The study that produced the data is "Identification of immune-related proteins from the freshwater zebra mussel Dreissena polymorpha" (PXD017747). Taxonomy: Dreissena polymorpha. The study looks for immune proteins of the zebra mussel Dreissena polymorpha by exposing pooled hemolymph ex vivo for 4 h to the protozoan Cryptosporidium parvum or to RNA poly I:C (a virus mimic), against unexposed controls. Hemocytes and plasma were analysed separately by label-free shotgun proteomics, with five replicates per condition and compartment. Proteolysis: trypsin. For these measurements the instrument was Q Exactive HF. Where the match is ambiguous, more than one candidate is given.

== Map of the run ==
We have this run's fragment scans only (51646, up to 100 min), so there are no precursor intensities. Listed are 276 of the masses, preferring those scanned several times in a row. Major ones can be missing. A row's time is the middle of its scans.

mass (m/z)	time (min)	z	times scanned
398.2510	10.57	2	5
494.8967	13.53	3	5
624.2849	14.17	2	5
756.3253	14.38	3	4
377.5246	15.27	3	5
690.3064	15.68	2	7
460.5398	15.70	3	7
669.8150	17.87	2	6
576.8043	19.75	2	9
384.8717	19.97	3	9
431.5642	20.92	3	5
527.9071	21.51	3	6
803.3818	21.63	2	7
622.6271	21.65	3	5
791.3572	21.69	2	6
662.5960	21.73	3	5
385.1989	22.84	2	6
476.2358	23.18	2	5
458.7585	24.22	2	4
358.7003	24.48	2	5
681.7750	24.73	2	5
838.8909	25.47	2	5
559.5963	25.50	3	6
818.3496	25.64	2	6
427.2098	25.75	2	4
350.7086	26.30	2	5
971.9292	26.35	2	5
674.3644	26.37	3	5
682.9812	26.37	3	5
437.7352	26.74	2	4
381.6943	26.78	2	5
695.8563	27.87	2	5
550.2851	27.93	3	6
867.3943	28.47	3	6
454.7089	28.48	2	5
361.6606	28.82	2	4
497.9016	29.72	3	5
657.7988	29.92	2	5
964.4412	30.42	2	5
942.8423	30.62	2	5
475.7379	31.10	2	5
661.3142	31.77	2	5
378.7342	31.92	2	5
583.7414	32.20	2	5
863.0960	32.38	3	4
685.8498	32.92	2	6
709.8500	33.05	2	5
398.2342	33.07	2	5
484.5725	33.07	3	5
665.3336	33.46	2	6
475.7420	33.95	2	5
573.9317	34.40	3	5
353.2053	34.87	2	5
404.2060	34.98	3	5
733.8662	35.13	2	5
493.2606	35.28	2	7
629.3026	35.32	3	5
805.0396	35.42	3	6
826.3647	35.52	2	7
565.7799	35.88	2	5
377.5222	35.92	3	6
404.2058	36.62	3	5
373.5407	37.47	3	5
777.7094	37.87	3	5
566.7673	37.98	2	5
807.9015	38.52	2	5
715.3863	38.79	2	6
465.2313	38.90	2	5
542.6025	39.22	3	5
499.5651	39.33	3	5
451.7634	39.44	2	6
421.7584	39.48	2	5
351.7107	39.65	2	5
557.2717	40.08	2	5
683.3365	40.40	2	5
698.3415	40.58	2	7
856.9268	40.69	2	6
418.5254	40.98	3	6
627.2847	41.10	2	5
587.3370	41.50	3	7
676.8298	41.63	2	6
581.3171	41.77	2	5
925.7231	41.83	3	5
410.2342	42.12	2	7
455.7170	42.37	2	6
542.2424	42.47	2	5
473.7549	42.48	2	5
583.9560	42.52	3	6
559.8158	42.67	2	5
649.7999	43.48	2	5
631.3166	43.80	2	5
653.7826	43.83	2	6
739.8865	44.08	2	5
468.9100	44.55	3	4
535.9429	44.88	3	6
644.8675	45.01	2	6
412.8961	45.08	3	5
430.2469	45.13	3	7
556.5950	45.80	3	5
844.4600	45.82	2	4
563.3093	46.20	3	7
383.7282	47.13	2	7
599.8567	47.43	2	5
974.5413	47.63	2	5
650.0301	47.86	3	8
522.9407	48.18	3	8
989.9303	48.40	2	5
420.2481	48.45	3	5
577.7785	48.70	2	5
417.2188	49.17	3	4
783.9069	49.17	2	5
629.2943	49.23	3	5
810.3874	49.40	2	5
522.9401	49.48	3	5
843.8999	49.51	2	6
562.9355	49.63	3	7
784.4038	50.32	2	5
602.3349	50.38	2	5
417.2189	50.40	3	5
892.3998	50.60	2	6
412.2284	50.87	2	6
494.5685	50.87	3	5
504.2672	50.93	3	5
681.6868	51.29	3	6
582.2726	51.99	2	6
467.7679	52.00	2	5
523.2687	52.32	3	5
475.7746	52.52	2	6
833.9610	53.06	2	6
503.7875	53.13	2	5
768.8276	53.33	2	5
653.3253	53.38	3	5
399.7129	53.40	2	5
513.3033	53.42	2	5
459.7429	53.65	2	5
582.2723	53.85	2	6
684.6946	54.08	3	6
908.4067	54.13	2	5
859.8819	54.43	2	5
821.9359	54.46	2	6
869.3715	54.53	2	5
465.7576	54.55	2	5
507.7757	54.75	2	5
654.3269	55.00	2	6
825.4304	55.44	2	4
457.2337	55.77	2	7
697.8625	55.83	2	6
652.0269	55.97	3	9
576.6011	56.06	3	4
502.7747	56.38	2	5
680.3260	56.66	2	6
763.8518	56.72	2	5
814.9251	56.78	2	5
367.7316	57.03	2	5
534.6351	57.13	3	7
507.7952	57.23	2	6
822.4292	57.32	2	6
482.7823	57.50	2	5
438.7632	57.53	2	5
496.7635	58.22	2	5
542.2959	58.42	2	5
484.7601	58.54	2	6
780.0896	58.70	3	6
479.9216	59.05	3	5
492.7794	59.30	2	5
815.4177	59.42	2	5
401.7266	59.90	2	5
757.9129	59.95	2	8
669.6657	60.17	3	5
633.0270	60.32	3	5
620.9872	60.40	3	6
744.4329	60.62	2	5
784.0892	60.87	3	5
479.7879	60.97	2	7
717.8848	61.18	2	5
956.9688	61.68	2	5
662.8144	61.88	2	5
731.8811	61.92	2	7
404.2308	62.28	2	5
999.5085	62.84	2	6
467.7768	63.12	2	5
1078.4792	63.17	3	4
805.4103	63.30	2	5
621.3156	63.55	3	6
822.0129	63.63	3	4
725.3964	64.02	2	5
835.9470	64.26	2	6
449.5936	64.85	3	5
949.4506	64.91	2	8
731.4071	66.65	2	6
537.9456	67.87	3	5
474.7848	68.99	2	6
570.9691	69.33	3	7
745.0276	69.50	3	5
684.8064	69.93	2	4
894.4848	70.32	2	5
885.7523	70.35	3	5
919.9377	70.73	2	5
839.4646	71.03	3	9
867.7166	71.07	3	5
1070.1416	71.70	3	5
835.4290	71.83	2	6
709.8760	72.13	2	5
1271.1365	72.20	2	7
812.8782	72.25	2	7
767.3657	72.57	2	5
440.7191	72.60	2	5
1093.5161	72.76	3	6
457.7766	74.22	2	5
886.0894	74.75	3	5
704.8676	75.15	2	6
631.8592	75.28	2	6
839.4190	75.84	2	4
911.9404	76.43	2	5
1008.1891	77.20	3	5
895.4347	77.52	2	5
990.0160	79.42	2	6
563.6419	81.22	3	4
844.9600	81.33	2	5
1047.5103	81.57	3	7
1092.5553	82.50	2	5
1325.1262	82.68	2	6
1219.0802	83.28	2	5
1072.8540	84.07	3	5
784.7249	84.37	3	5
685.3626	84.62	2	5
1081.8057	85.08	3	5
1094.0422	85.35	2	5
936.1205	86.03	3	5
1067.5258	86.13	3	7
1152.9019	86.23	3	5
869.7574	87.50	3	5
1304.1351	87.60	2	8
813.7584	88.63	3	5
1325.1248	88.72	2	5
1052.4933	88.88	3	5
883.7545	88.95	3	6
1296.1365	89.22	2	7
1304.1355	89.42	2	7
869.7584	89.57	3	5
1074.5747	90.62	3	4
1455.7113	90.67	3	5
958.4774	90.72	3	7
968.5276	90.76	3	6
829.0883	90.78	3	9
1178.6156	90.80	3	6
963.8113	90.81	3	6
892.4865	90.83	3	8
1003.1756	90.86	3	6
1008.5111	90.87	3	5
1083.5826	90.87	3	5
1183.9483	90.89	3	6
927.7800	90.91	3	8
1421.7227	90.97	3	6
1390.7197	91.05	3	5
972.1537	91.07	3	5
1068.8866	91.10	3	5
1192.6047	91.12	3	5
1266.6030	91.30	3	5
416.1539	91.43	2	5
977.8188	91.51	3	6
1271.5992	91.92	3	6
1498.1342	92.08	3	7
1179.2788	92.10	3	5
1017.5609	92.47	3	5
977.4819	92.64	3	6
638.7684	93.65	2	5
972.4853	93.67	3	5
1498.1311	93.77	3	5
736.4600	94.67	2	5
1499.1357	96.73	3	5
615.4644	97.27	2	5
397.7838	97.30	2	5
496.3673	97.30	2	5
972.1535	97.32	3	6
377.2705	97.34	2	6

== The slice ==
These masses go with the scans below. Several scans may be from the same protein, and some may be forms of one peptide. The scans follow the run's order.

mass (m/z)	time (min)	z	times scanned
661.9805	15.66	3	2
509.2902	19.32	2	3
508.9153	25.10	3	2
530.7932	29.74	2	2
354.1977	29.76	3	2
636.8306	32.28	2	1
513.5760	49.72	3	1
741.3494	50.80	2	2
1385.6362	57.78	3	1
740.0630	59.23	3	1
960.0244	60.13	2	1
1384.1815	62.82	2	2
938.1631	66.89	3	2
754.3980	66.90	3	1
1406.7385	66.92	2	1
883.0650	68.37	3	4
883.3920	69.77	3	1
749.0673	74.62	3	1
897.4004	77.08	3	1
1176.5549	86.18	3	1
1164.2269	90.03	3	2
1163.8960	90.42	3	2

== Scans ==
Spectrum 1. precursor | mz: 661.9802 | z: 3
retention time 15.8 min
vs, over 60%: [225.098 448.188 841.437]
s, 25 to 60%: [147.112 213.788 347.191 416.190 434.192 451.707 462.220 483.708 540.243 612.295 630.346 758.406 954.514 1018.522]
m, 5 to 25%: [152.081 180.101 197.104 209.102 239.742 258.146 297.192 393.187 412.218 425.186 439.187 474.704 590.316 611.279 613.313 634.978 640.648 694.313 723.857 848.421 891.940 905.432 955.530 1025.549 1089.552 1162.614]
What each peak is: {"y1": 147.112, "y3": 347.191, "y4": 462.220, "y5": 590.316, "y7": 758.406, "y8": 905.432, "y9": 1018.522, "y10": 1089.552, "b2": 225.098, "b5": 540.243, "b6": 611.279, "b8^2+": 448.188, "b9^2+": 483.708, "y2-H2O": 258.146, "y8-CH4SO": 841.437, "y11-CH4SO": 1162.614, "b4-H2O": 393.187, "b7-CH4SO": 694.313, "b8-H2O^2+": 439.187, "b9-H2O^2+": 474.704, "a2": 197.104, "p-CH4SO^3+": 640.648, "int HA": 209.102, "int PAK": 297.192, "int PAKD": 412.218, "int PAKDAE": 612.295}
First choice: HSSVEAM[Oxidation]HAIM[Oxidation]PAKDAEK
Conf.: secure, 99%

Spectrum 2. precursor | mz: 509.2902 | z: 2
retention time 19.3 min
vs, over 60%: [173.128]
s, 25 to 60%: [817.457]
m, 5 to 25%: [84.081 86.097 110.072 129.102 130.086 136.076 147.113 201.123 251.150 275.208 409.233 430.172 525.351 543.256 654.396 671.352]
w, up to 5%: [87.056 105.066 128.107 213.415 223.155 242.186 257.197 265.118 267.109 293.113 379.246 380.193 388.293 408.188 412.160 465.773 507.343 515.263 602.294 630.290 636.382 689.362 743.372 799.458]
What each peak is: {"y1": 147.113, "y2": 275.208, "y3": 388.293, "y4": 525.351, "y5": 654.396, "y6": 817.457, "y6^2+": 409.233, "y7^2+": 465.773, "b2": 201.123, "b5": 630.290, "b6": 743.372, "y1-H2O": 129.102, "y1-NH3": 130.086, "y2-H2O": 257.197, "y4-H2O": 507.343, "y5-H2O": 636.382, "a2": 173.128, "a5": 602.294, "int HL-CO": 223.155, "int LK": 242.186, "int HL": 251.150, "int YE-CO": 265.118, "int EH": 267.109, "int YE": 293.113, "int HLK": 379.246, "int EHL": 380.193, "int YEH-H2O": 412.160, "int YEH": 430.172, "int IYEH": 543.256, "imm K-NH3": 84.081, "imm L/I": 86.097, "imm H": 110.072, "imm Y": 136.076}
First choice: SIYEHLKK
Conf.: secure, 99%

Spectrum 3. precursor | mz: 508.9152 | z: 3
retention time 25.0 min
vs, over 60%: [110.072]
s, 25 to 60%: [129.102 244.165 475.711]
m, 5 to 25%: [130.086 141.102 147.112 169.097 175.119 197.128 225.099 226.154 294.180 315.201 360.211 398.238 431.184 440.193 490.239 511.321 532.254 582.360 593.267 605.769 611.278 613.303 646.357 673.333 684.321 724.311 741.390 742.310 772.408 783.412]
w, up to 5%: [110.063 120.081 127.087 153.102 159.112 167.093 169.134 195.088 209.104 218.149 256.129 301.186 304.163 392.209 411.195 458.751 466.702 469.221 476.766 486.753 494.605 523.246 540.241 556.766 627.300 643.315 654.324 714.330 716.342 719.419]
Against scan 1, this peptide measures about 459.19 Da lighter. The peaks in common include scan 1's b2, b5, b6 and y1.
What each peak is: {"y1": 147.112, "y2": 218.149, "y3": 315.201, "y6": 646.357, "y7": 783.412, "y7^2+": 392.209, "b2": 225.099, "b4": 411.195, "b5": 540.241, "b6": 611.278, "b7": 742.310, "b8^2+": 440.193, "b9^2+": 475.711, "b10^2+": 532.254, "b11^2+": 605.769, "y1-H2O": 129.102, "y1-NH3": 130.086, "y4-CH4SO": 398.238, "y5-CH4SO": 511.321, "y6-CH4SO": 582.360, "y7-CH4SO": 719.419, "y7-CH4SO^2+": 360.211, "b6-H2O": 593.267, "b7-H2O": 724.311, "b8-H2O^2+": 431.184, "b9-H2O^2+": 466.702, "b10-H2O^2+": 523.246, "int PA-CO": 141.102, "int PA": 169.097, "int HA": 209.104, "int HAIM[Oxidation]": 469.221, "imm H": 110.072}
First choice: HSSVEAMHAIM[Oxidation]PAK
Conf.: secure, 99%

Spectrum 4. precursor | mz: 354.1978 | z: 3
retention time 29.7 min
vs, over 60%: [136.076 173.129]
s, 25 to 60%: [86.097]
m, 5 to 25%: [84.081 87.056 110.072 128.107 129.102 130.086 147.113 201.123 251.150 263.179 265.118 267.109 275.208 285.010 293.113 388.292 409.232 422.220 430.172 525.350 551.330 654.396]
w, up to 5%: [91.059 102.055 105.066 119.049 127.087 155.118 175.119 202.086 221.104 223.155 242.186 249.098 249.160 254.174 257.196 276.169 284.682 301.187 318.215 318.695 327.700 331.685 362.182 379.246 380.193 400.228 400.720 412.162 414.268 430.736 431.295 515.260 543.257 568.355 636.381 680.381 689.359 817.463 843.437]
What each peak is: none
First choice: no confident match

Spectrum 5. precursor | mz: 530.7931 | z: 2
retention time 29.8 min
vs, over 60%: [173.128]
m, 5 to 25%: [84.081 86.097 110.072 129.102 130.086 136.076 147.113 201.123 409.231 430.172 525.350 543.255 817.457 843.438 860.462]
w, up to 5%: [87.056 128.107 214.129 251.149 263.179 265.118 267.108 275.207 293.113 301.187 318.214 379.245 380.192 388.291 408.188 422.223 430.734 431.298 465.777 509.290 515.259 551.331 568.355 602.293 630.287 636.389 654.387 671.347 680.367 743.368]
Relative to scan 2, this peptide measures about 43.01 Da heavier. The peaks in common include scan 2's b2, b5, b6 and y1. Moved by the same mass, divided by the ion's charge: scan 2's y2 to 318.214, y3 to 431.298, y4 to 568.355, y6 to 860.462, y6^2+ to 430.734.
What each peak is: {"y1": 147.113, "y2": 318.214, "y3": 431.298, "y4": 568.355, "y6": 860.462, "y6^2+": 430.734, "b2": 201.123, "b5": 630.287, "b6": 743.368, "y1-H2O": 129.102, "y1-NH3": 130.086, "y2-NH3": 301.187, "y4-NH3": 551.331, "y5-NH3": 680.367, "y6-NH3": 843.438, "y6-NH3^2+": 422.223, "a2": 173.128, "a5": 602.293, "int HL": 251.149, "int YE-CO": 265.118, "int EH": 267.108, "int YE": 293.113, "int EHL": 380.192, "int YEH": 430.172, "int IYEH": 543.255, "imm K-NH3": 84.081, "imm L/I": 86.097, "imm H": 110.072, "imm Y": 136.076}
First choice: SIYEHLK[Carbamyl]K
Conf.: favoured, 80%
Runners-up: [Carbamyl]-SIYEHLKK (outside chance, 5%)

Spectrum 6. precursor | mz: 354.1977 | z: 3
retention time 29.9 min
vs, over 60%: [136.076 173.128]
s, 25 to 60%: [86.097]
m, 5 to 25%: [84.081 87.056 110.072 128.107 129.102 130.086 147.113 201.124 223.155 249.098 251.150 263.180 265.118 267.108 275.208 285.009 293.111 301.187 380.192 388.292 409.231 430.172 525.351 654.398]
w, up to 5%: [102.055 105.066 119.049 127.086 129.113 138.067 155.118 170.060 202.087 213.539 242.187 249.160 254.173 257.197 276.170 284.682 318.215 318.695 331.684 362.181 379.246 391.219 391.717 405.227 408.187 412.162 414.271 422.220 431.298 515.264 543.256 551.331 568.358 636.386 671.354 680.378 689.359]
Relative to scan 2, this peptide measures about 43.01 Da heavier. Shared peaks include scan 2's y1, y2, y3, y4, y5 and y6^2+.
What each peak is: {"y1": 147.113, "y2": 275.208, "y3": 388.292, "y4": 525.351, "y4^2+": 263.180, "y5": 654.398, "y6^2+": 409.231, "y1-H2O": 129.102, "y1-NH3": 130.086, "y2-H2O": 257.197, "y5-H2O": 636.386, "y5-H2O^2+": 318.695, "int EHL-H2O": 362.181, "int HLK": 379.246, "int EHL": 380.192, "int YEH-H2O": 412.162, "int YEH": 430.172, "int IYEH": 543.256, "imm K-NH3": 84.081, "imm L/I": 86.097, "imm E": 102.055, "imm H": 110.072, "imm Y": 136.076}
First choice: [Carbamyl]-SIYEHLKK
Conf.: probable, 85%

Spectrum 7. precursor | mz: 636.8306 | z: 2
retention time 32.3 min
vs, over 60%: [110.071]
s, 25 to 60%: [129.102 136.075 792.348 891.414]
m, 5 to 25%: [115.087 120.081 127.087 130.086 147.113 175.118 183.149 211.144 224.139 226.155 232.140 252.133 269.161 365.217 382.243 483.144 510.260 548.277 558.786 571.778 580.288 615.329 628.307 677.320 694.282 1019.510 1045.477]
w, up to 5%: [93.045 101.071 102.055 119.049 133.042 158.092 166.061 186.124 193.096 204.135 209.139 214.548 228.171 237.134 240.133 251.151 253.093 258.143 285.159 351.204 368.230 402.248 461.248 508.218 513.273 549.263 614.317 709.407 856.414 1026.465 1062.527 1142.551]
What each peak is: {"y1": 175.118, "y2": 232.140, "y4": 461.248, "y5": 548.277, "y6": 677.320, "y7": 792.348, "y8": 891.414, "y10^2+": 580.288, "b2": 211.144, "b3": 382.243, "y1-NH3": 158.092, "y10-NH3": 1142.551, "y10-NH3^2+": 571.778, "b3-NH3": 365.217, "a2": 183.149, "int PK[Carbamyl]V": 368.230, "imm Q": 101.071, "imm E": 102.055}
First choice: LPK[Carbamyl]VDESTQGR
Conf.: probable, 85%

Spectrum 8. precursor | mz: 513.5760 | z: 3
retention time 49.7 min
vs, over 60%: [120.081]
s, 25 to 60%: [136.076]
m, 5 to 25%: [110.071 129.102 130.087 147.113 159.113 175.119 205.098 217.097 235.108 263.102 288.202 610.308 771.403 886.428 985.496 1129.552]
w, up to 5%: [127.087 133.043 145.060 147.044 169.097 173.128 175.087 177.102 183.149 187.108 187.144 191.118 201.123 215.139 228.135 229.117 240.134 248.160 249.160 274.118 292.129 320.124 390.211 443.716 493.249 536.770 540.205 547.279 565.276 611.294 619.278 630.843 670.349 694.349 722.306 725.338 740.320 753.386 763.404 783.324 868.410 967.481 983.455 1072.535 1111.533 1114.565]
What each peak is: {"y1": 147.113, "y2": 248.160, "y5": 670.349, "y6": 771.403, "y7": 886.428, "y7^2+": 443.716, "y8": 985.496, "y8^2+": 493.249, "y9": 1072.535, "y9^2+": 536.770, "y10": 1129.552, "y10^2+": 565.276, "b2": 263.102, "y1-H2O": 129.102, "y1-NH3": 130.087, "y6-H2O": 753.386, "y7-H2O": 868.410, "y8-H2O": 967.481, "y10-H2O": 1111.533, "a2": 235.108, "int GS": 145.060, "int SV-CO": 159.113, "int SV-H2O": 169.097, "int VT-CO": 173.128, "int FG-CO": 177.102, "int SV": 187.108, "int VT": 201.123, "int FG": 205.098, "int FGS-H2O": 274.118, "int FGS": 292.129, "int DFG": 320.124, "int DTEH[Carbamidomethyl]": 540.205, "imm H": 110.071, "imm F": 120.081}
First choice: FDFGSVDTEH[Carbamidomethyl]VTK
Conf.: favoured, 65%
Runners-up: FDFGSVDTE[Carbamidomethyl]HVTK (outside chance, 5%)

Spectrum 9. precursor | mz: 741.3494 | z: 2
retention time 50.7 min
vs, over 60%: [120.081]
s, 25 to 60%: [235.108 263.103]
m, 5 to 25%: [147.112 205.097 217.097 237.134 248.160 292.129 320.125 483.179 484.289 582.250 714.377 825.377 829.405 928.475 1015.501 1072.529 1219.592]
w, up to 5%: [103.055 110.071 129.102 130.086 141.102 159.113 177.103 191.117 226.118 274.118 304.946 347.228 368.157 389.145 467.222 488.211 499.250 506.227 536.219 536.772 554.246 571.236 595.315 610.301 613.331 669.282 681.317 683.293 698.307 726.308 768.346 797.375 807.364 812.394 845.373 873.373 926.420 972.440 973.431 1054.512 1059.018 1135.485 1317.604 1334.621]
What each peak is: {"y1": 147.112, "y2": 248.160, "y3": 347.228, "y4": 484.289, "y5": 613.331, "y6": 714.377, "y7": 829.405, "y8": 928.475, "y9": 1015.501, "y10": 1072.529, "y10^2+": 536.772, "y11": 1219.592, "y11^2+": 610.301, "y12": 1334.621, "b2": 263.103, "y1-H2O": 129.102, "y1-NH3": 130.086, "y5-H2O": 595.315, "y9-H2O^2+": 499.250, "y10-H2O": 1054.512, "y12-NH3": 1317.604, "b5-H2O": 536.219, "a2": 235.108, "int FG-CO": 177.103, "int FG": 205.097, "int HV": 237.134, "int FGS-H2O": 274.118, "int FGS": 292.129, "int DFG": 320.125, "int TEH": 368.157, "int TEHV": 467.222, "int DTEH": 483.179, "imm H": 110.071, "imm F": 120.081}
First choice: FDFGSVDTEHVTK
Conf.: secure, 99%

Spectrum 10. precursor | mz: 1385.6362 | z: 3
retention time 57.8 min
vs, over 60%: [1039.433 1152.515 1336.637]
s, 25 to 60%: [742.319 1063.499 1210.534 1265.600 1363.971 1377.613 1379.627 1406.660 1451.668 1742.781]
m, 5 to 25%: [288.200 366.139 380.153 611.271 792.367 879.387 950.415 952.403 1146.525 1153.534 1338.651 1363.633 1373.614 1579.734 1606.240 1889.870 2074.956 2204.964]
What each peak is: {"y2": 288.200, "y7": 792.367, "y8": 952.403, "y9": 1039.433, "y10": 1152.515, "y11": 1265.600, "y12": 1336.637, "y13": 1451.668, "y14": 1579.734, "y15": 1742.781, "y16": 1889.870, "y18": 2074.956, "b6": 611.271, "b7": 742.319, "b8": 879.387, "b9": 950.415, "b10": 1063.499, "b11": 1210.534, "y24-NH3^2+": 1379.627, "p-CH4SO^3+": 1363.633, "p-CH4SO^3+ M+1": 1363.971}
First choice: HSSVEAMHAIM[Oxidation]PAKDAEKENAFYQDALLSC[Carbamidomethyl]GSEAC[Carbamidomethyl]LR with an M+2 precursor
Conf.: probable, 95%

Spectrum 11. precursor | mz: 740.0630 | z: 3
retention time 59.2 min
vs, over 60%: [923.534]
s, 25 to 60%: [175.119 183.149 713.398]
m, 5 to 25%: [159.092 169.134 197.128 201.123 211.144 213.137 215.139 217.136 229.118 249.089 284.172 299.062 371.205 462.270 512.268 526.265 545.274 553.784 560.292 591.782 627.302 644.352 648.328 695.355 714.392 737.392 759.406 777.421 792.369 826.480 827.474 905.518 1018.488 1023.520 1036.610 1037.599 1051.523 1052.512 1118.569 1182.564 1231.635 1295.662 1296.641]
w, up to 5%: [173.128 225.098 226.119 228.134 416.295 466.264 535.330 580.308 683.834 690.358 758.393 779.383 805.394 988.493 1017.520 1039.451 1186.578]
What each peak is: {"y2": 284.172, "y3": 371.205, "y7": 713.398, "y8": 826.480, "y9": 923.534, "y9^2+": 462.270, "y10": 1036.610, "y13^2+": 714.392, "b6": 690.358, "b9": 1051.523, "b9^2+": 526.265, "b10": 1182.564, "b10^2+": 591.782, "b11": 1295.662, "b11^2+": 648.328, "y9-H2O": 905.518, "b10-CH4SO": 1118.569, "int LS-CO": 173.128, "int LP-CO": 183.149, "int LS": 201.123, "int LP": 211.144, "int SH": 225.098, "int TM[Oxidation]": 249.089}
First choice: KKGDFNTM[Oxidation]LMLPLGTALSHK
Conf.: probable, 90%

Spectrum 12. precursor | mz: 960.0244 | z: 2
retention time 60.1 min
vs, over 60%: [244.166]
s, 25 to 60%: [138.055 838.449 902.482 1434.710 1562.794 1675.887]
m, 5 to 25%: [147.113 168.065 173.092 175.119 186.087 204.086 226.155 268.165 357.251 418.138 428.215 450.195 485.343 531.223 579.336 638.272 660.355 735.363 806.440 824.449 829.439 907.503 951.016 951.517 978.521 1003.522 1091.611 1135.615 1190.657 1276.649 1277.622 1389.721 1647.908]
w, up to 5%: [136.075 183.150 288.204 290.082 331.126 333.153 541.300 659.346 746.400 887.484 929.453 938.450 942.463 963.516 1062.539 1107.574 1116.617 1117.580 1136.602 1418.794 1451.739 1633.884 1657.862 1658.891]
What each peak is: {"y1": 147.113, "y2": 244.166, "y3": 357.251, "y4": 485.343, "y7": 806.440, "y9": 978.521, "y10": 1091.611, "y13": 1418.794, "y15": 1633.884, "b2": 173.092, "b14": 1434.710, "b15": 1562.794, "b16": 1675.887, "b16^2+": 838.449, "y2-H2O": 226.155, "b3-H2O": 268.165, "b16-H2O": 1657.862, "b16-H2O^2+": 829.439, "p-H2O^2+": 951.016, "p-NH3^2+": 951.517, "int SQD": 331.126, "int PSD[Cation:Na]K": 450.195}
First choice: ATISQDLVLATPSDKLPK, carrying a sodium ion in place of a proton (+21.982 Da) at an undetermined site
Conf.: probable, 90%

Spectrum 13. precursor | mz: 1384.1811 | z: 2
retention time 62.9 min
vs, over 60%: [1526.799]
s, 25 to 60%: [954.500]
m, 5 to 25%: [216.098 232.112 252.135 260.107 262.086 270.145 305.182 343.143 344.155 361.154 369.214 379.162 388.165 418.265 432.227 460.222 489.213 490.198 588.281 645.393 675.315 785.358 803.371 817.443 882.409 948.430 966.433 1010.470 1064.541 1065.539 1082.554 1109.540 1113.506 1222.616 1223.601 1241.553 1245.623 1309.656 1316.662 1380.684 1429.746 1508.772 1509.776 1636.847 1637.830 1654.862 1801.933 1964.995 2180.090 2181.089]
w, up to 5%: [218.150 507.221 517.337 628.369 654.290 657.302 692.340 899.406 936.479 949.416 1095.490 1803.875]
What each peak is: {"y2": 218.150, "y3": 305.182, "y4": 418.265, "y5": 517.337, "y6": 645.393, "y8": 817.443, "y9": 954.500, "y10": 1082.554, "y11": 1245.623, "y12": 1316.662, "y13": 1429.746, "y14": 1526.799, "y15": 1654.862, "y16": 1801.933, "y17": 1964.995, "y19": 2180.090, "b3": 361.154, "b4": 460.222, "b5": 588.281, "b6": 675.315, "b7": 803.371, "b8": 966.433, "b9": 1113.506, "b10": 1241.553, "y6-NH3": 628.369, "y9-H2O": 936.479, "y10-H2O": 1064.541, "y10-NH3": 1065.539, "y14-H2O": 1508.772, "y14-NH3": 1509.776, "y15-H2O": 1636.847, "y15-NH3": 1637.830, "b3-H2O": 343.143, "b6-H2O": 657.302, "b7-H2O": 785.358, "b8-H2O": 948.430, "b8-NH3": 949.416, "b9-H2O": 1095.490, "a4": 432.227, "int QS": 216.098, "int C[Carbamidomethyl]V-CO": 232.112, "int C[Carbamidomethyl]V": 260.107, "int TC[Carbamidomethyl]": 262.086, "int QSQ": 344.155, "int SQY": 379.162, "int C[Carbamidomethyl]VQ": 388.165, "int TC[Carbamidomethyl]VQ": 489.213, "int QSQY": 507.221, "y19 M+1": 2181.089}
First choice: VTC[Carbamidomethyl]VQSQYFQPLAYQHGDQVLSAK
Conf.: secure, 99%

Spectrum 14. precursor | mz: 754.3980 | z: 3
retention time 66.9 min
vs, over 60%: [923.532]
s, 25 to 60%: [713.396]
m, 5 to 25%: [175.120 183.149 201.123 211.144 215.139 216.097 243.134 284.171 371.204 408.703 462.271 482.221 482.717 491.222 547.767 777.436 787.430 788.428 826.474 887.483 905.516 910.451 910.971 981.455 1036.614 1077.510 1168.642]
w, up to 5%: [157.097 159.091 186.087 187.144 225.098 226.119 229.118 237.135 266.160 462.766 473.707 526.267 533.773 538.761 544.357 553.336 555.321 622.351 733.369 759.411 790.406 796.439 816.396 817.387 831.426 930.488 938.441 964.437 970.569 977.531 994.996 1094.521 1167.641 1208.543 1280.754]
What each peak is: {"y2": 284.171, "y3": 371.204, "y5": 555.321, "y7": 713.396, "y8": 826.474, "y9": 923.532, "y9^2+": 462.271, "y10": 1036.614, "y11": 1167.641, "y12": 1280.754, "b6": 733.369, "b8": 981.455, "b8^2+": 491.222, "b9": 1094.521, "b9^2+": 547.767, "y2-H2O": 266.160, "y9-H2O": 905.516, "b7-H2O": 816.396, "b7-NH3": 817.387, "b7-H2O^2+": 408.703, "b8-NH3": 964.437, "b8-H2O^2+": 482.221, "b8-NH3^2+": 482.717, "b9-NH3": 1077.510, "b9-H2O^2+": 538.761, "b10-NH3": 1208.543, "int LP-CO": 183.149, "int LS": 201.123, "int LP": 211.144, "int NT": 216.097, "int SH": 225.098, "int PLGTAL": 553.336}
First choice: [Carbamyl]-KKGDFNTM[Oxidation]LMLPLGTALSHK
Conf.: outside chance, 35%
Runners-up: KK[Carbamyl]GDFNTM[Oxidation]LMLPLGTALSHK (outside chance, 30%); K[Carbamyl]KGDFNTM[Oxidation]LMLPLGTALSHK (outside chance, 20%)

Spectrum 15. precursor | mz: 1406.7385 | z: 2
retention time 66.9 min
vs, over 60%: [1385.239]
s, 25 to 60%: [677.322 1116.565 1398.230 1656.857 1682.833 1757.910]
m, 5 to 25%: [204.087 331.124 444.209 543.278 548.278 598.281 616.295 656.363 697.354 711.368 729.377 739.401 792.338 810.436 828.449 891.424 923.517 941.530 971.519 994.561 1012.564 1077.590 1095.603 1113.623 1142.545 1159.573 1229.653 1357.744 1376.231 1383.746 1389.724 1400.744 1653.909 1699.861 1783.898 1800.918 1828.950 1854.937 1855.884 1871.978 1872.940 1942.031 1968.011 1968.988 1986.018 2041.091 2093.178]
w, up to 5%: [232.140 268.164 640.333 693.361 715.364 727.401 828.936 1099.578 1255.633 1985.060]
Relative to scan 7, the neutral mass is about 1539.82 Da heavier. The peaks in common include that scan's y2, y5, y6, y7 and y8.
What each peak is: {"y2": 232.140, "y5": 548.278, "y6": 677.322, "y7": 792.338, "y8": 891.424, "y10": 1159.573, "y12": 1400.744, "y15": 1699.861, "y16": 1800.918, "y17": 1871.978, "y18": 1985.060, "b6": 616.295, "b7": 729.377, "b8": 828.449, "b9": 941.530, "b10": 1012.564, "b11": 1113.623, "b16": 1653.909, "y10-NH3": 1142.545, "y11-NH3": 1255.633, "y12-NH3": 1383.746, "y15-NH3": 1682.833, "y16-NH3": 1783.898, "y17-NH3": 1854.937, "y18-NH3": 1968.011, "b3-H2O": 268.164, "b6-H2O": 598.281, "b7-H2O": 711.368, "b8-H2O": 810.436, "b9-H2O": 923.517, "b10-H2O": 994.561, "b11-H2O": 1095.603, "p-NH3^2+": 1398.230, "int SQD": 331.124, "int ISQD": 444.209}
First choice: ATISQDLVLATPSDKLPK[Carbamyl]VDESTQGR
Conf.: favoured, 70%
Runners-up: ATISQDLVLATPSDK[Carbamyl]LPKVDESTQGR (outside chance, 15%)

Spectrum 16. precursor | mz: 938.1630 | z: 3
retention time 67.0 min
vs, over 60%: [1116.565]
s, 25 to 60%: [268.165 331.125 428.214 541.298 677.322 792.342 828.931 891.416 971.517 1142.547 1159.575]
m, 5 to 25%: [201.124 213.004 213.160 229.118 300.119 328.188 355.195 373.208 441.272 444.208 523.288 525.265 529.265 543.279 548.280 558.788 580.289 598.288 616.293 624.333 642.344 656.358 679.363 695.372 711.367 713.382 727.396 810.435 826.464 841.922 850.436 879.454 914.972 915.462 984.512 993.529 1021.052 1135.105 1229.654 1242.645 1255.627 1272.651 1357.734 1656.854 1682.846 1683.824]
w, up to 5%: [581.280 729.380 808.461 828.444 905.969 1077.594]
What each peak is: none
First choice: unassigned

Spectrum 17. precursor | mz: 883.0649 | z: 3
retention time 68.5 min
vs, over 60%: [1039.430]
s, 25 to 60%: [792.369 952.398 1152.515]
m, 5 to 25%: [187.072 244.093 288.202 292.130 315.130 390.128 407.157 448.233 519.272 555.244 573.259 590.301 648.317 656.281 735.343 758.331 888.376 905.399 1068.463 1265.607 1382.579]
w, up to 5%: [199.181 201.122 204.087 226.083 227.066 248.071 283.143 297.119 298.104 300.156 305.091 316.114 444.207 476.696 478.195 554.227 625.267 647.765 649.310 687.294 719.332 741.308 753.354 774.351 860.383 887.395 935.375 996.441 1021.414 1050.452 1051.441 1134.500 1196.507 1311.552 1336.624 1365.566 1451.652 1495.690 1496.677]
What each peak is: {"y2": 288.202, "y3": 448.233, "y4": 519.272, "y5": 648.317, "y6": 735.343, "y7": 792.369, "y8": 952.398, "y8^2+": 476.696, "y9": 1039.430, "y10": 1152.515, "y11": 1265.607, "y12": 1336.624, "y13": 1451.652, "b2": 187.072, "b3": 316.114, "b4": 444.207, "b5": 573.259, "b6": 687.294, "b7": 758.331, "b8": 905.399, "b9": 1068.463, "b10": 1196.507, "b11": 1311.552, "b11^2+": 656.281, "b12": 1382.579, "b13": 1495.690, "y7-H2O": 774.351, "y8-NH3": 935.375, "y9-H2O": 1021.414, "y10-H2O": 1134.500, "b3-H2O": 298.104, "b5-H2O": 555.244, "b7-NH3": 741.308, "b8-H2O": 887.395, "b8-NH3": 888.376, "b9-H2O": 1050.452, "b9-NH3": 1051.441, "b11-NH3^2+": 647.765, "b12-NH3": 1365.566, "int LS": 201.122, "int EN-H2O": 226.083, "int EN": 244.093, "int SC[Carbamidomethyl]": 248.071, "int YQ": 292.130, "int ENA-H2O": 297.119, "int DAL": 300.156, "int SC[Carbamidomethyl]G": 305.091, "int ENA": 315.130, "int YQD": 407.157, "int YQDA": 478.195, "int FYQD": 554.227}
First choice: DAEKENAFYQDALLSC[Carbamidomethyl]GSEAC[Carbamidomethyl]LR
Conf.: secure, 99%

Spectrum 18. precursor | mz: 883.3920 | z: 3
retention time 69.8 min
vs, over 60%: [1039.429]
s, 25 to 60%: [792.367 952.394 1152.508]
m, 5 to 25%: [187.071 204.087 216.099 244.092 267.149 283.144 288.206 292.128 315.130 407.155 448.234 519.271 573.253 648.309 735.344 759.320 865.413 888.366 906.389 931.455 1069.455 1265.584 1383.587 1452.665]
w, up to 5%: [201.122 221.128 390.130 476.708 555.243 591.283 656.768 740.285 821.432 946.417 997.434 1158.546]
Relative to scan 17, this peptide measures about 0.98 Da heavier. The peaks in common include scan 17's y5, y6, y7, y8, y8^2+, y9, y10 and y11. Moved by the same mass, divided by the ion's charge: that scan's b7 to 759.320, b8 to 906.389, b9 to 1069.455, b11^2+ to 656.768, b12 to 1383.587.
What each peak is: {"y2": 288.206, "y3": 448.234, "y4": 519.271, "y5": 648.309, "y6": 735.344, "y7": 792.367, "y8": 952.394, "y8^2+": 476.708, "y9": 1039.429, "y10": 1152.508, "y11": 1265.584, "b2": 187.071, "b5": 573.253, "b7": 759.320, "b8": 906.389, "b9": 1069.455, "b11^2+": 656.768, "b12": 1383.587, "b5-H2O": 555.243, "b8-H2O": 888.366, "int LS": 201.122, "int QD-CO": 216.099, "int QD": 244.092, "int YQ": 292.128, "int QDA": 315.130, "int YQD": 407.155}
First choice: DAEKEN[Deamidated]AFYQDALLSC[Carbamidomethyl]GSEAC[Carbamidomethyl]LR
Conf.: probable, 95%

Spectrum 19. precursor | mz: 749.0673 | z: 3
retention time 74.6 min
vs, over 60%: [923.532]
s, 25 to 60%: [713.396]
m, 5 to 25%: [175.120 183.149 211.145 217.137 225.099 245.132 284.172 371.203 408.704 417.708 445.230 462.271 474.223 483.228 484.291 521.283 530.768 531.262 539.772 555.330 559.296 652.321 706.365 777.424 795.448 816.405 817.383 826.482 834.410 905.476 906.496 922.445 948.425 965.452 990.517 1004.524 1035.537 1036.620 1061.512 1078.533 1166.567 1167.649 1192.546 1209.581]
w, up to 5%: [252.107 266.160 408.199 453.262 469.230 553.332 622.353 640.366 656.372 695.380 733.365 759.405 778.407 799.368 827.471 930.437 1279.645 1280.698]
What each peak is: {"y2": 284.172, "y3": 371.203, "y4": 484.291, "y5": 555.330, "y6": 656.372, "y7": 713.396, "y8": 826.482, "y9": 923.532, "y9^2+": 462.271, "y10": 1036.620, "y11": 1167.649, "b6": 733.365, "b7": 834.410, "b7^2+": 417.708, "b8": 965.452, "b8^2+": 483.228, "b9": 1078.533, "b9^2+": 539.772, "b10": 1209.581, "y2-H2O": 266.160, "y7-H2O": 695.380, "y9-NH3": 906.496, "y9-H2O^2+": 453.262, "b7-H2O": 816.405, "b7-NH3": 817.383, "b7-H2O^2+": 408.704, "b8-NH3": 948.425, "b8-H2O^2+": 474.223, "b9-NH3": 1061.512, "b9-H2O^2+": 530.768, "b9-NH3^2+": 531.262, "b10-NH3": 1192.546, "int LP-CO": 183.149, "int LP": 211.145, "int ML-CO": 217.137, "int SH": 225.099, "int ML": 245.132, "int PLGTAL": 553.332}
First choice: [Carbamyl]-KKGDFNTMLMLPLGTALSHK
Conf.: uncertain, 45%
Runners-up: KK[Carbamyl]GDFNTMLMLPLGTALSHK (uncertain, 40%)

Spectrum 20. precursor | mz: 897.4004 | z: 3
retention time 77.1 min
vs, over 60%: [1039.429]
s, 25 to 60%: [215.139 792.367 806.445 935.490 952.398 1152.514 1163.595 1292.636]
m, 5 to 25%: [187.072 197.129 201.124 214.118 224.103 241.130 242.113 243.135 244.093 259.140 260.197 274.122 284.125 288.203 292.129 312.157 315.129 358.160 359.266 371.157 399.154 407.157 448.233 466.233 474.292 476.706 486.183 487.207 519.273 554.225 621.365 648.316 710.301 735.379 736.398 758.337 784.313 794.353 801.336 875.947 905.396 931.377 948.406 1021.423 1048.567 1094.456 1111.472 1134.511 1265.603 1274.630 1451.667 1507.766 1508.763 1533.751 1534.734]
Relative to scan 17, the neutral mass is about 43.01 Da heavier. Shared peaks include that scan's y5, y7, y8, y8^2+, y9, y10, y11 and y13. Shifted by that mass: scan 17's b7 to 801.336, b8 to 948.406, b9 to 1111.472.
What each peak is: {"y2": 288.203, "y3": 448.233, "y4": 519.273, "y5": 648.316, "y7": 792.367, "y8": 952.398, "y8^2+": 476.706, "y9": 1039.429, "y10": 1152.514, "y11": 1265.603, "y13": 1451.667, "b2": 187.072, "b7": 801.336, "b8": 948.406, "b9": 1111.472, "y9-H2O": 1021.423, "y10-H2O": 1134.511, "b7-NH3": 784.313, "b8-NH3": 931.377, "b9-NH3": 1094.456, "int LS": 201.124, "int EN": 244.093, "int C[Carbamidomethyl]L": 274.122, "int YQ": 292.129, "int ENA": 315.129, "int YQD": 407.157, "int FYQD": 554.225}
First choice: DAEK[Carbamyl]ENAFYQDALLSC[Carbamidomethyl]GSEAC[Carbamidomethyl]LR
Conf.: probable, 90%

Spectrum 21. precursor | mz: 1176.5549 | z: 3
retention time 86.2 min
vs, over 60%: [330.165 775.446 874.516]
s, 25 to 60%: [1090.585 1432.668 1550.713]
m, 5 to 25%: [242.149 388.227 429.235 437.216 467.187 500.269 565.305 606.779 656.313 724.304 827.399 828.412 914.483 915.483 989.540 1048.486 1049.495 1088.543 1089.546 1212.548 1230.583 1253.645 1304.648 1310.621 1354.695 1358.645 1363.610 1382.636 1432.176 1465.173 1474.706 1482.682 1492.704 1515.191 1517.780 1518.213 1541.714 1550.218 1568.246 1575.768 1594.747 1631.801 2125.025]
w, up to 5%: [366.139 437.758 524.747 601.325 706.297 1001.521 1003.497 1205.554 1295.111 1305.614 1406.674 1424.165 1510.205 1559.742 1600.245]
What each peak is: {"y3": 437.216, "y4": 565.305, "y6": 775.446, "y6^2+": 388.227, "y7": 874.516, "y7^2+": 437.758, "y8": 989.540, "y9": 1090.585, "y10": 1253.645, "y11": 1354.695, "y12": 1517.780, "y14": 1631.801, "y26^2+": 1550.218, "b3": 330.165, "b4": 429.235, "b5": 500.269, "b6": 601.325, "y26-CH4SO^2+": 1518.213, "y26-NH3^2+": 1541.714, "b12-H2O": 1432.668, "y26^2+ M+1": 1550.713}
First choice: SELVATFQELM[Oxidation]YAFNNGGYTYTDVPIKFDR with a sodium ion in place of a proton (+21.982 Da) (unlocalised)
Conf.: uncertain, 40%

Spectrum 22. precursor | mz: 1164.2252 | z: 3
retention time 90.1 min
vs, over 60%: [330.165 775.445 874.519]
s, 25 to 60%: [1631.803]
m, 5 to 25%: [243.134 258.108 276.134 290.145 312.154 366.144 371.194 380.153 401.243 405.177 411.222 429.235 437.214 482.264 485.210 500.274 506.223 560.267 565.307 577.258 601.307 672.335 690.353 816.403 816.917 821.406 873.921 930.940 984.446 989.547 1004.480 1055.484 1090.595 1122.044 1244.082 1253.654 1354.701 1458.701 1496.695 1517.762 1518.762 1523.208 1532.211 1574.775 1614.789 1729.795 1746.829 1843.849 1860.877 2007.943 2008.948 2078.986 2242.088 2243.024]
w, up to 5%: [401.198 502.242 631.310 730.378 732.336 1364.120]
What each peak is: {"y2": 290.145, "y3": 437.214, "y4": 565.307, "y6": 775.445, "y7": 874.519, "y8": 989.547, "y9": 1090.595, "y10": 1253.654, "y11": 1354.701, "y12": 1517.762, "y13": 1574.775, "y14": 1631.803, "y14^2+": 816.403, "y15": 1746.829, "y15^2+": 873.921, "y16": 1860.877, "y16^2+": 930.940, "y17": 2007.943, "y17^2+": 1004.480, "y18": 2078.986, "b3": 330.165, "b4": 429.235, "b5": 500.274, "y14-NH3": 1614.789, "y15-NH3": 1729.795, "y16-NH3": 1843.849, "y26-NH3^2+": 1523.208, "b3-H2O": 312.154, "b4-H2O": 411.222, "b5-H2O": 482.264, "b7-H2O": 730.378, "int EL": 243.134, "int QE": 258.108, "int FQ": 276.134, "int QEL": 371.194, "int FQE": 405.177, "int TFQE": 506.223, "y12 M+1": 1518.762, "y17 M+1": 2008.948}
First choice: SELVATFQELMYAFNN[Deamidated]GGYTYTDVPIKFDR
Conf.: secure, 99%

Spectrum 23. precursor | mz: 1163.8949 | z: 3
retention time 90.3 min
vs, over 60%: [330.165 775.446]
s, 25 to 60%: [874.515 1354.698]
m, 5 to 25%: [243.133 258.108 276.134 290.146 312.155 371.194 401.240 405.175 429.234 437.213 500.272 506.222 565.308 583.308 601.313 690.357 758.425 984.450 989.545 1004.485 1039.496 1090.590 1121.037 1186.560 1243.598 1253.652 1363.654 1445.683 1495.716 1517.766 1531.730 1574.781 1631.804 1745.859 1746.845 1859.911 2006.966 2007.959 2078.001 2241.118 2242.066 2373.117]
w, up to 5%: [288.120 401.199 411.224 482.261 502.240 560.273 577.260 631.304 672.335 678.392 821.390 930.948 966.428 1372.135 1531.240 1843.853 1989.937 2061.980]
Compared with scan 22, the neutral mass is about 0.99 Da lighter. The peaks in common include scan 22's y7, y8, y9, y10, y11, y12, y13 and y14. Moved by the same mass: that scan's y15 to 1745.859, y16 to 1859.911, y17 to 2006.966, y18 to 2078.001.
What each peak is: {"y2": 290.146, "y3": 437.213, "y4": 565.308, "y5": 678.392, "y6": 775.446, "y7": 874.515, "y8": 989.545, "y9": 1090.590, "y10": 1253.652, "y11": 1354.698, "y12": 1517.766, "y13": 1574.781, "y14": 1631.804, "y15": 1745.859, "y16": 1859.911, "y17": 2006.966, "y18": 2078.001, "y18^2+": 1039.496, "y19^2+": 1121.037, "y20^2+": 1186.560, "y25^2+": 1495.716, "y26^2+": 1531.240, "b3": 330.165, "b4": 429.234, "b5": 500.272, "b6": 601.313, "y6-NH3": 758.425, "y17-NH3": 1989.937, "b3-H2O": 312.155, "b4-H2O": 411.224, "b5-H2O": 482.261, "b6-H2O": 583.308, "a4": 401.240, "int EL": 243.133, "int QE": 258.108, "int FQ": 276.134, "int QEL": 371.194, "int FQE": 405.175, "int TFQE": 506.222, "y26^2+ M+1": 1531.730, "y17 M+1": 2007.959}
First choice: SELVATFQELMYAFNNGGYTYTDVPIKFDR
Conf.: secure, 99%

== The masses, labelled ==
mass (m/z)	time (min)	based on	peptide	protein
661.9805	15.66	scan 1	HSSVEAM[Oxidation]HAIM[Oxidation]PAKDAEK	Vitellogenin domain-containing protein (A0A9D4BFA6)
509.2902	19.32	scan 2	SIYEHLKK	Vitellogenin domain-containing protein (A0A9D4BFA6)
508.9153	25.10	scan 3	HSSVEAMHAIM[Oxidation]PAK	Vitellogenin domain-containing protein (A0A9D4BFA6)
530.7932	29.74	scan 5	SIYEHLK[Carbamyl]K (site uncertain)	Vitellogenin domain-containing protein (A0A9D4BFA6)
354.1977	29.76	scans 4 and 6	[Carbamyl]-SIYEHLKK	Vitellogenin domain-containing protein (A0A9D4BFA6)
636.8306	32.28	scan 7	LPK[Carbamyl]VDESTQGR	Vitellogenin domain-containing protein (A0A9D4BFA6)
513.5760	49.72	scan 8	FDFGSVDTEH[Carbamidomethyl]VTK (uncertain)	Vitellogenin domain-containing protein (A0A9D4BFA6), if the peptide is right
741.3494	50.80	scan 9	FDFGSVDTEHVTK	Vitellogenin domain-containing protein (A0A9D4BFA6)
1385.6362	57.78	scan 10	HSSVEAMHAIM[Oxidation]PAKDAEKENAFYQDALLSC[Carbamidomethyl]GSEAC[Carbamidomethyl]LR with an M+2 precursor	Vitellogenin domain-containing protein (A0A9D4BFA6)
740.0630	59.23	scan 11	KKGDFNTM[Oxidation]LMLPLGTALSHK	Vitellogenin domain-containing protein (A0A9D4BFA6)
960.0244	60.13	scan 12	ATISQDLVLATPSDKLPK plus a sodium ion in place of a proton (+21.982 Da), site not determined	Vitellogenin domain-containing protein (A0A9D4BFA6)
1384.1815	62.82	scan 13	VTC[Carbamidomethyl]VQSQYFQPLAYQHGDQVLSAK	Vitellogenin domain-containing protein (A0A9D4BFA6)
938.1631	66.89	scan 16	not assigned	-
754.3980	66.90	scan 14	[Carbamyl]-KKGDFNTM[Oxidation]LMLPLGTALSHK (site uncertain)	Vitellogenin domain-containing protein (A0A9D4BFA6)
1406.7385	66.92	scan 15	ATISQDLVLATPSDKLPK[Carbamyl]VDESTQGR (site uncertain)	Vitellogenin domain-containing protein (A0A9D4BFA6)
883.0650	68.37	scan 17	DAEKENAFYQDALLSC[Carbamidomethyl]GSEAC[Carbamidomethyl]LR	Vitellogenin domain-containing protein (A0A9D4BFA6)
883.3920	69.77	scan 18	DAEKEN[Deamidated]AFYQDALLSC[Carbamidomethyl]GSEAC[Carbamidomethyl]LR	Vitellogenin domain-containing protein (A0A9D4BFA6)
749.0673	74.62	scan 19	[Carbamyl]-KKGDFNTMLMLPLGTALSHK (site uncertain)	Vitellogenin domain-containing protein (A0A9D4BFA6)
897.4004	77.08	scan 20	DAEK[Carbamyl]ENAFYQDALLSC[Carbamidomethyl]GSEAC[Carbamidomethyl]LR	Vitellogenin domain-containing protein (A0A9D4BFA6)
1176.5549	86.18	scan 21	SELVATFQELM[Oxidation]YAFNNGGYTYTDVPIKFDR plus a sodium ion in place of a proton (+21.982 Da), site not determined (only a guess)	Vitellogenin domain-containing protein (A0A9D4BFA6), if the peptide is right
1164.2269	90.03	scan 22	SELVATFQELMYAFNN[Deamidated]GGYTYTDVPIKFDR	Vitellogenin domain-containing protein (A0A9D4BFA6)
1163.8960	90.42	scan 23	SELVATFQELMYAFNNGGYTYTDVPIKFDR	Vitellogenin domain-containing protein (A0A9D4BFA6)

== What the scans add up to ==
- Scans 1, 2, 3, 5, 6, 7, 9, 10, 11, 12, 13, 14, 15, 17, 18, 19, 20, 22 and 23: 12 peptides of Vitellogenin domain-containing protein (DPMN_192633, A0A9D4BFA6). These scans cover residues 267-316, 323-365, 372-408 and 444-470 of its 1555 residues. Scans 8 and 21 may belong here too.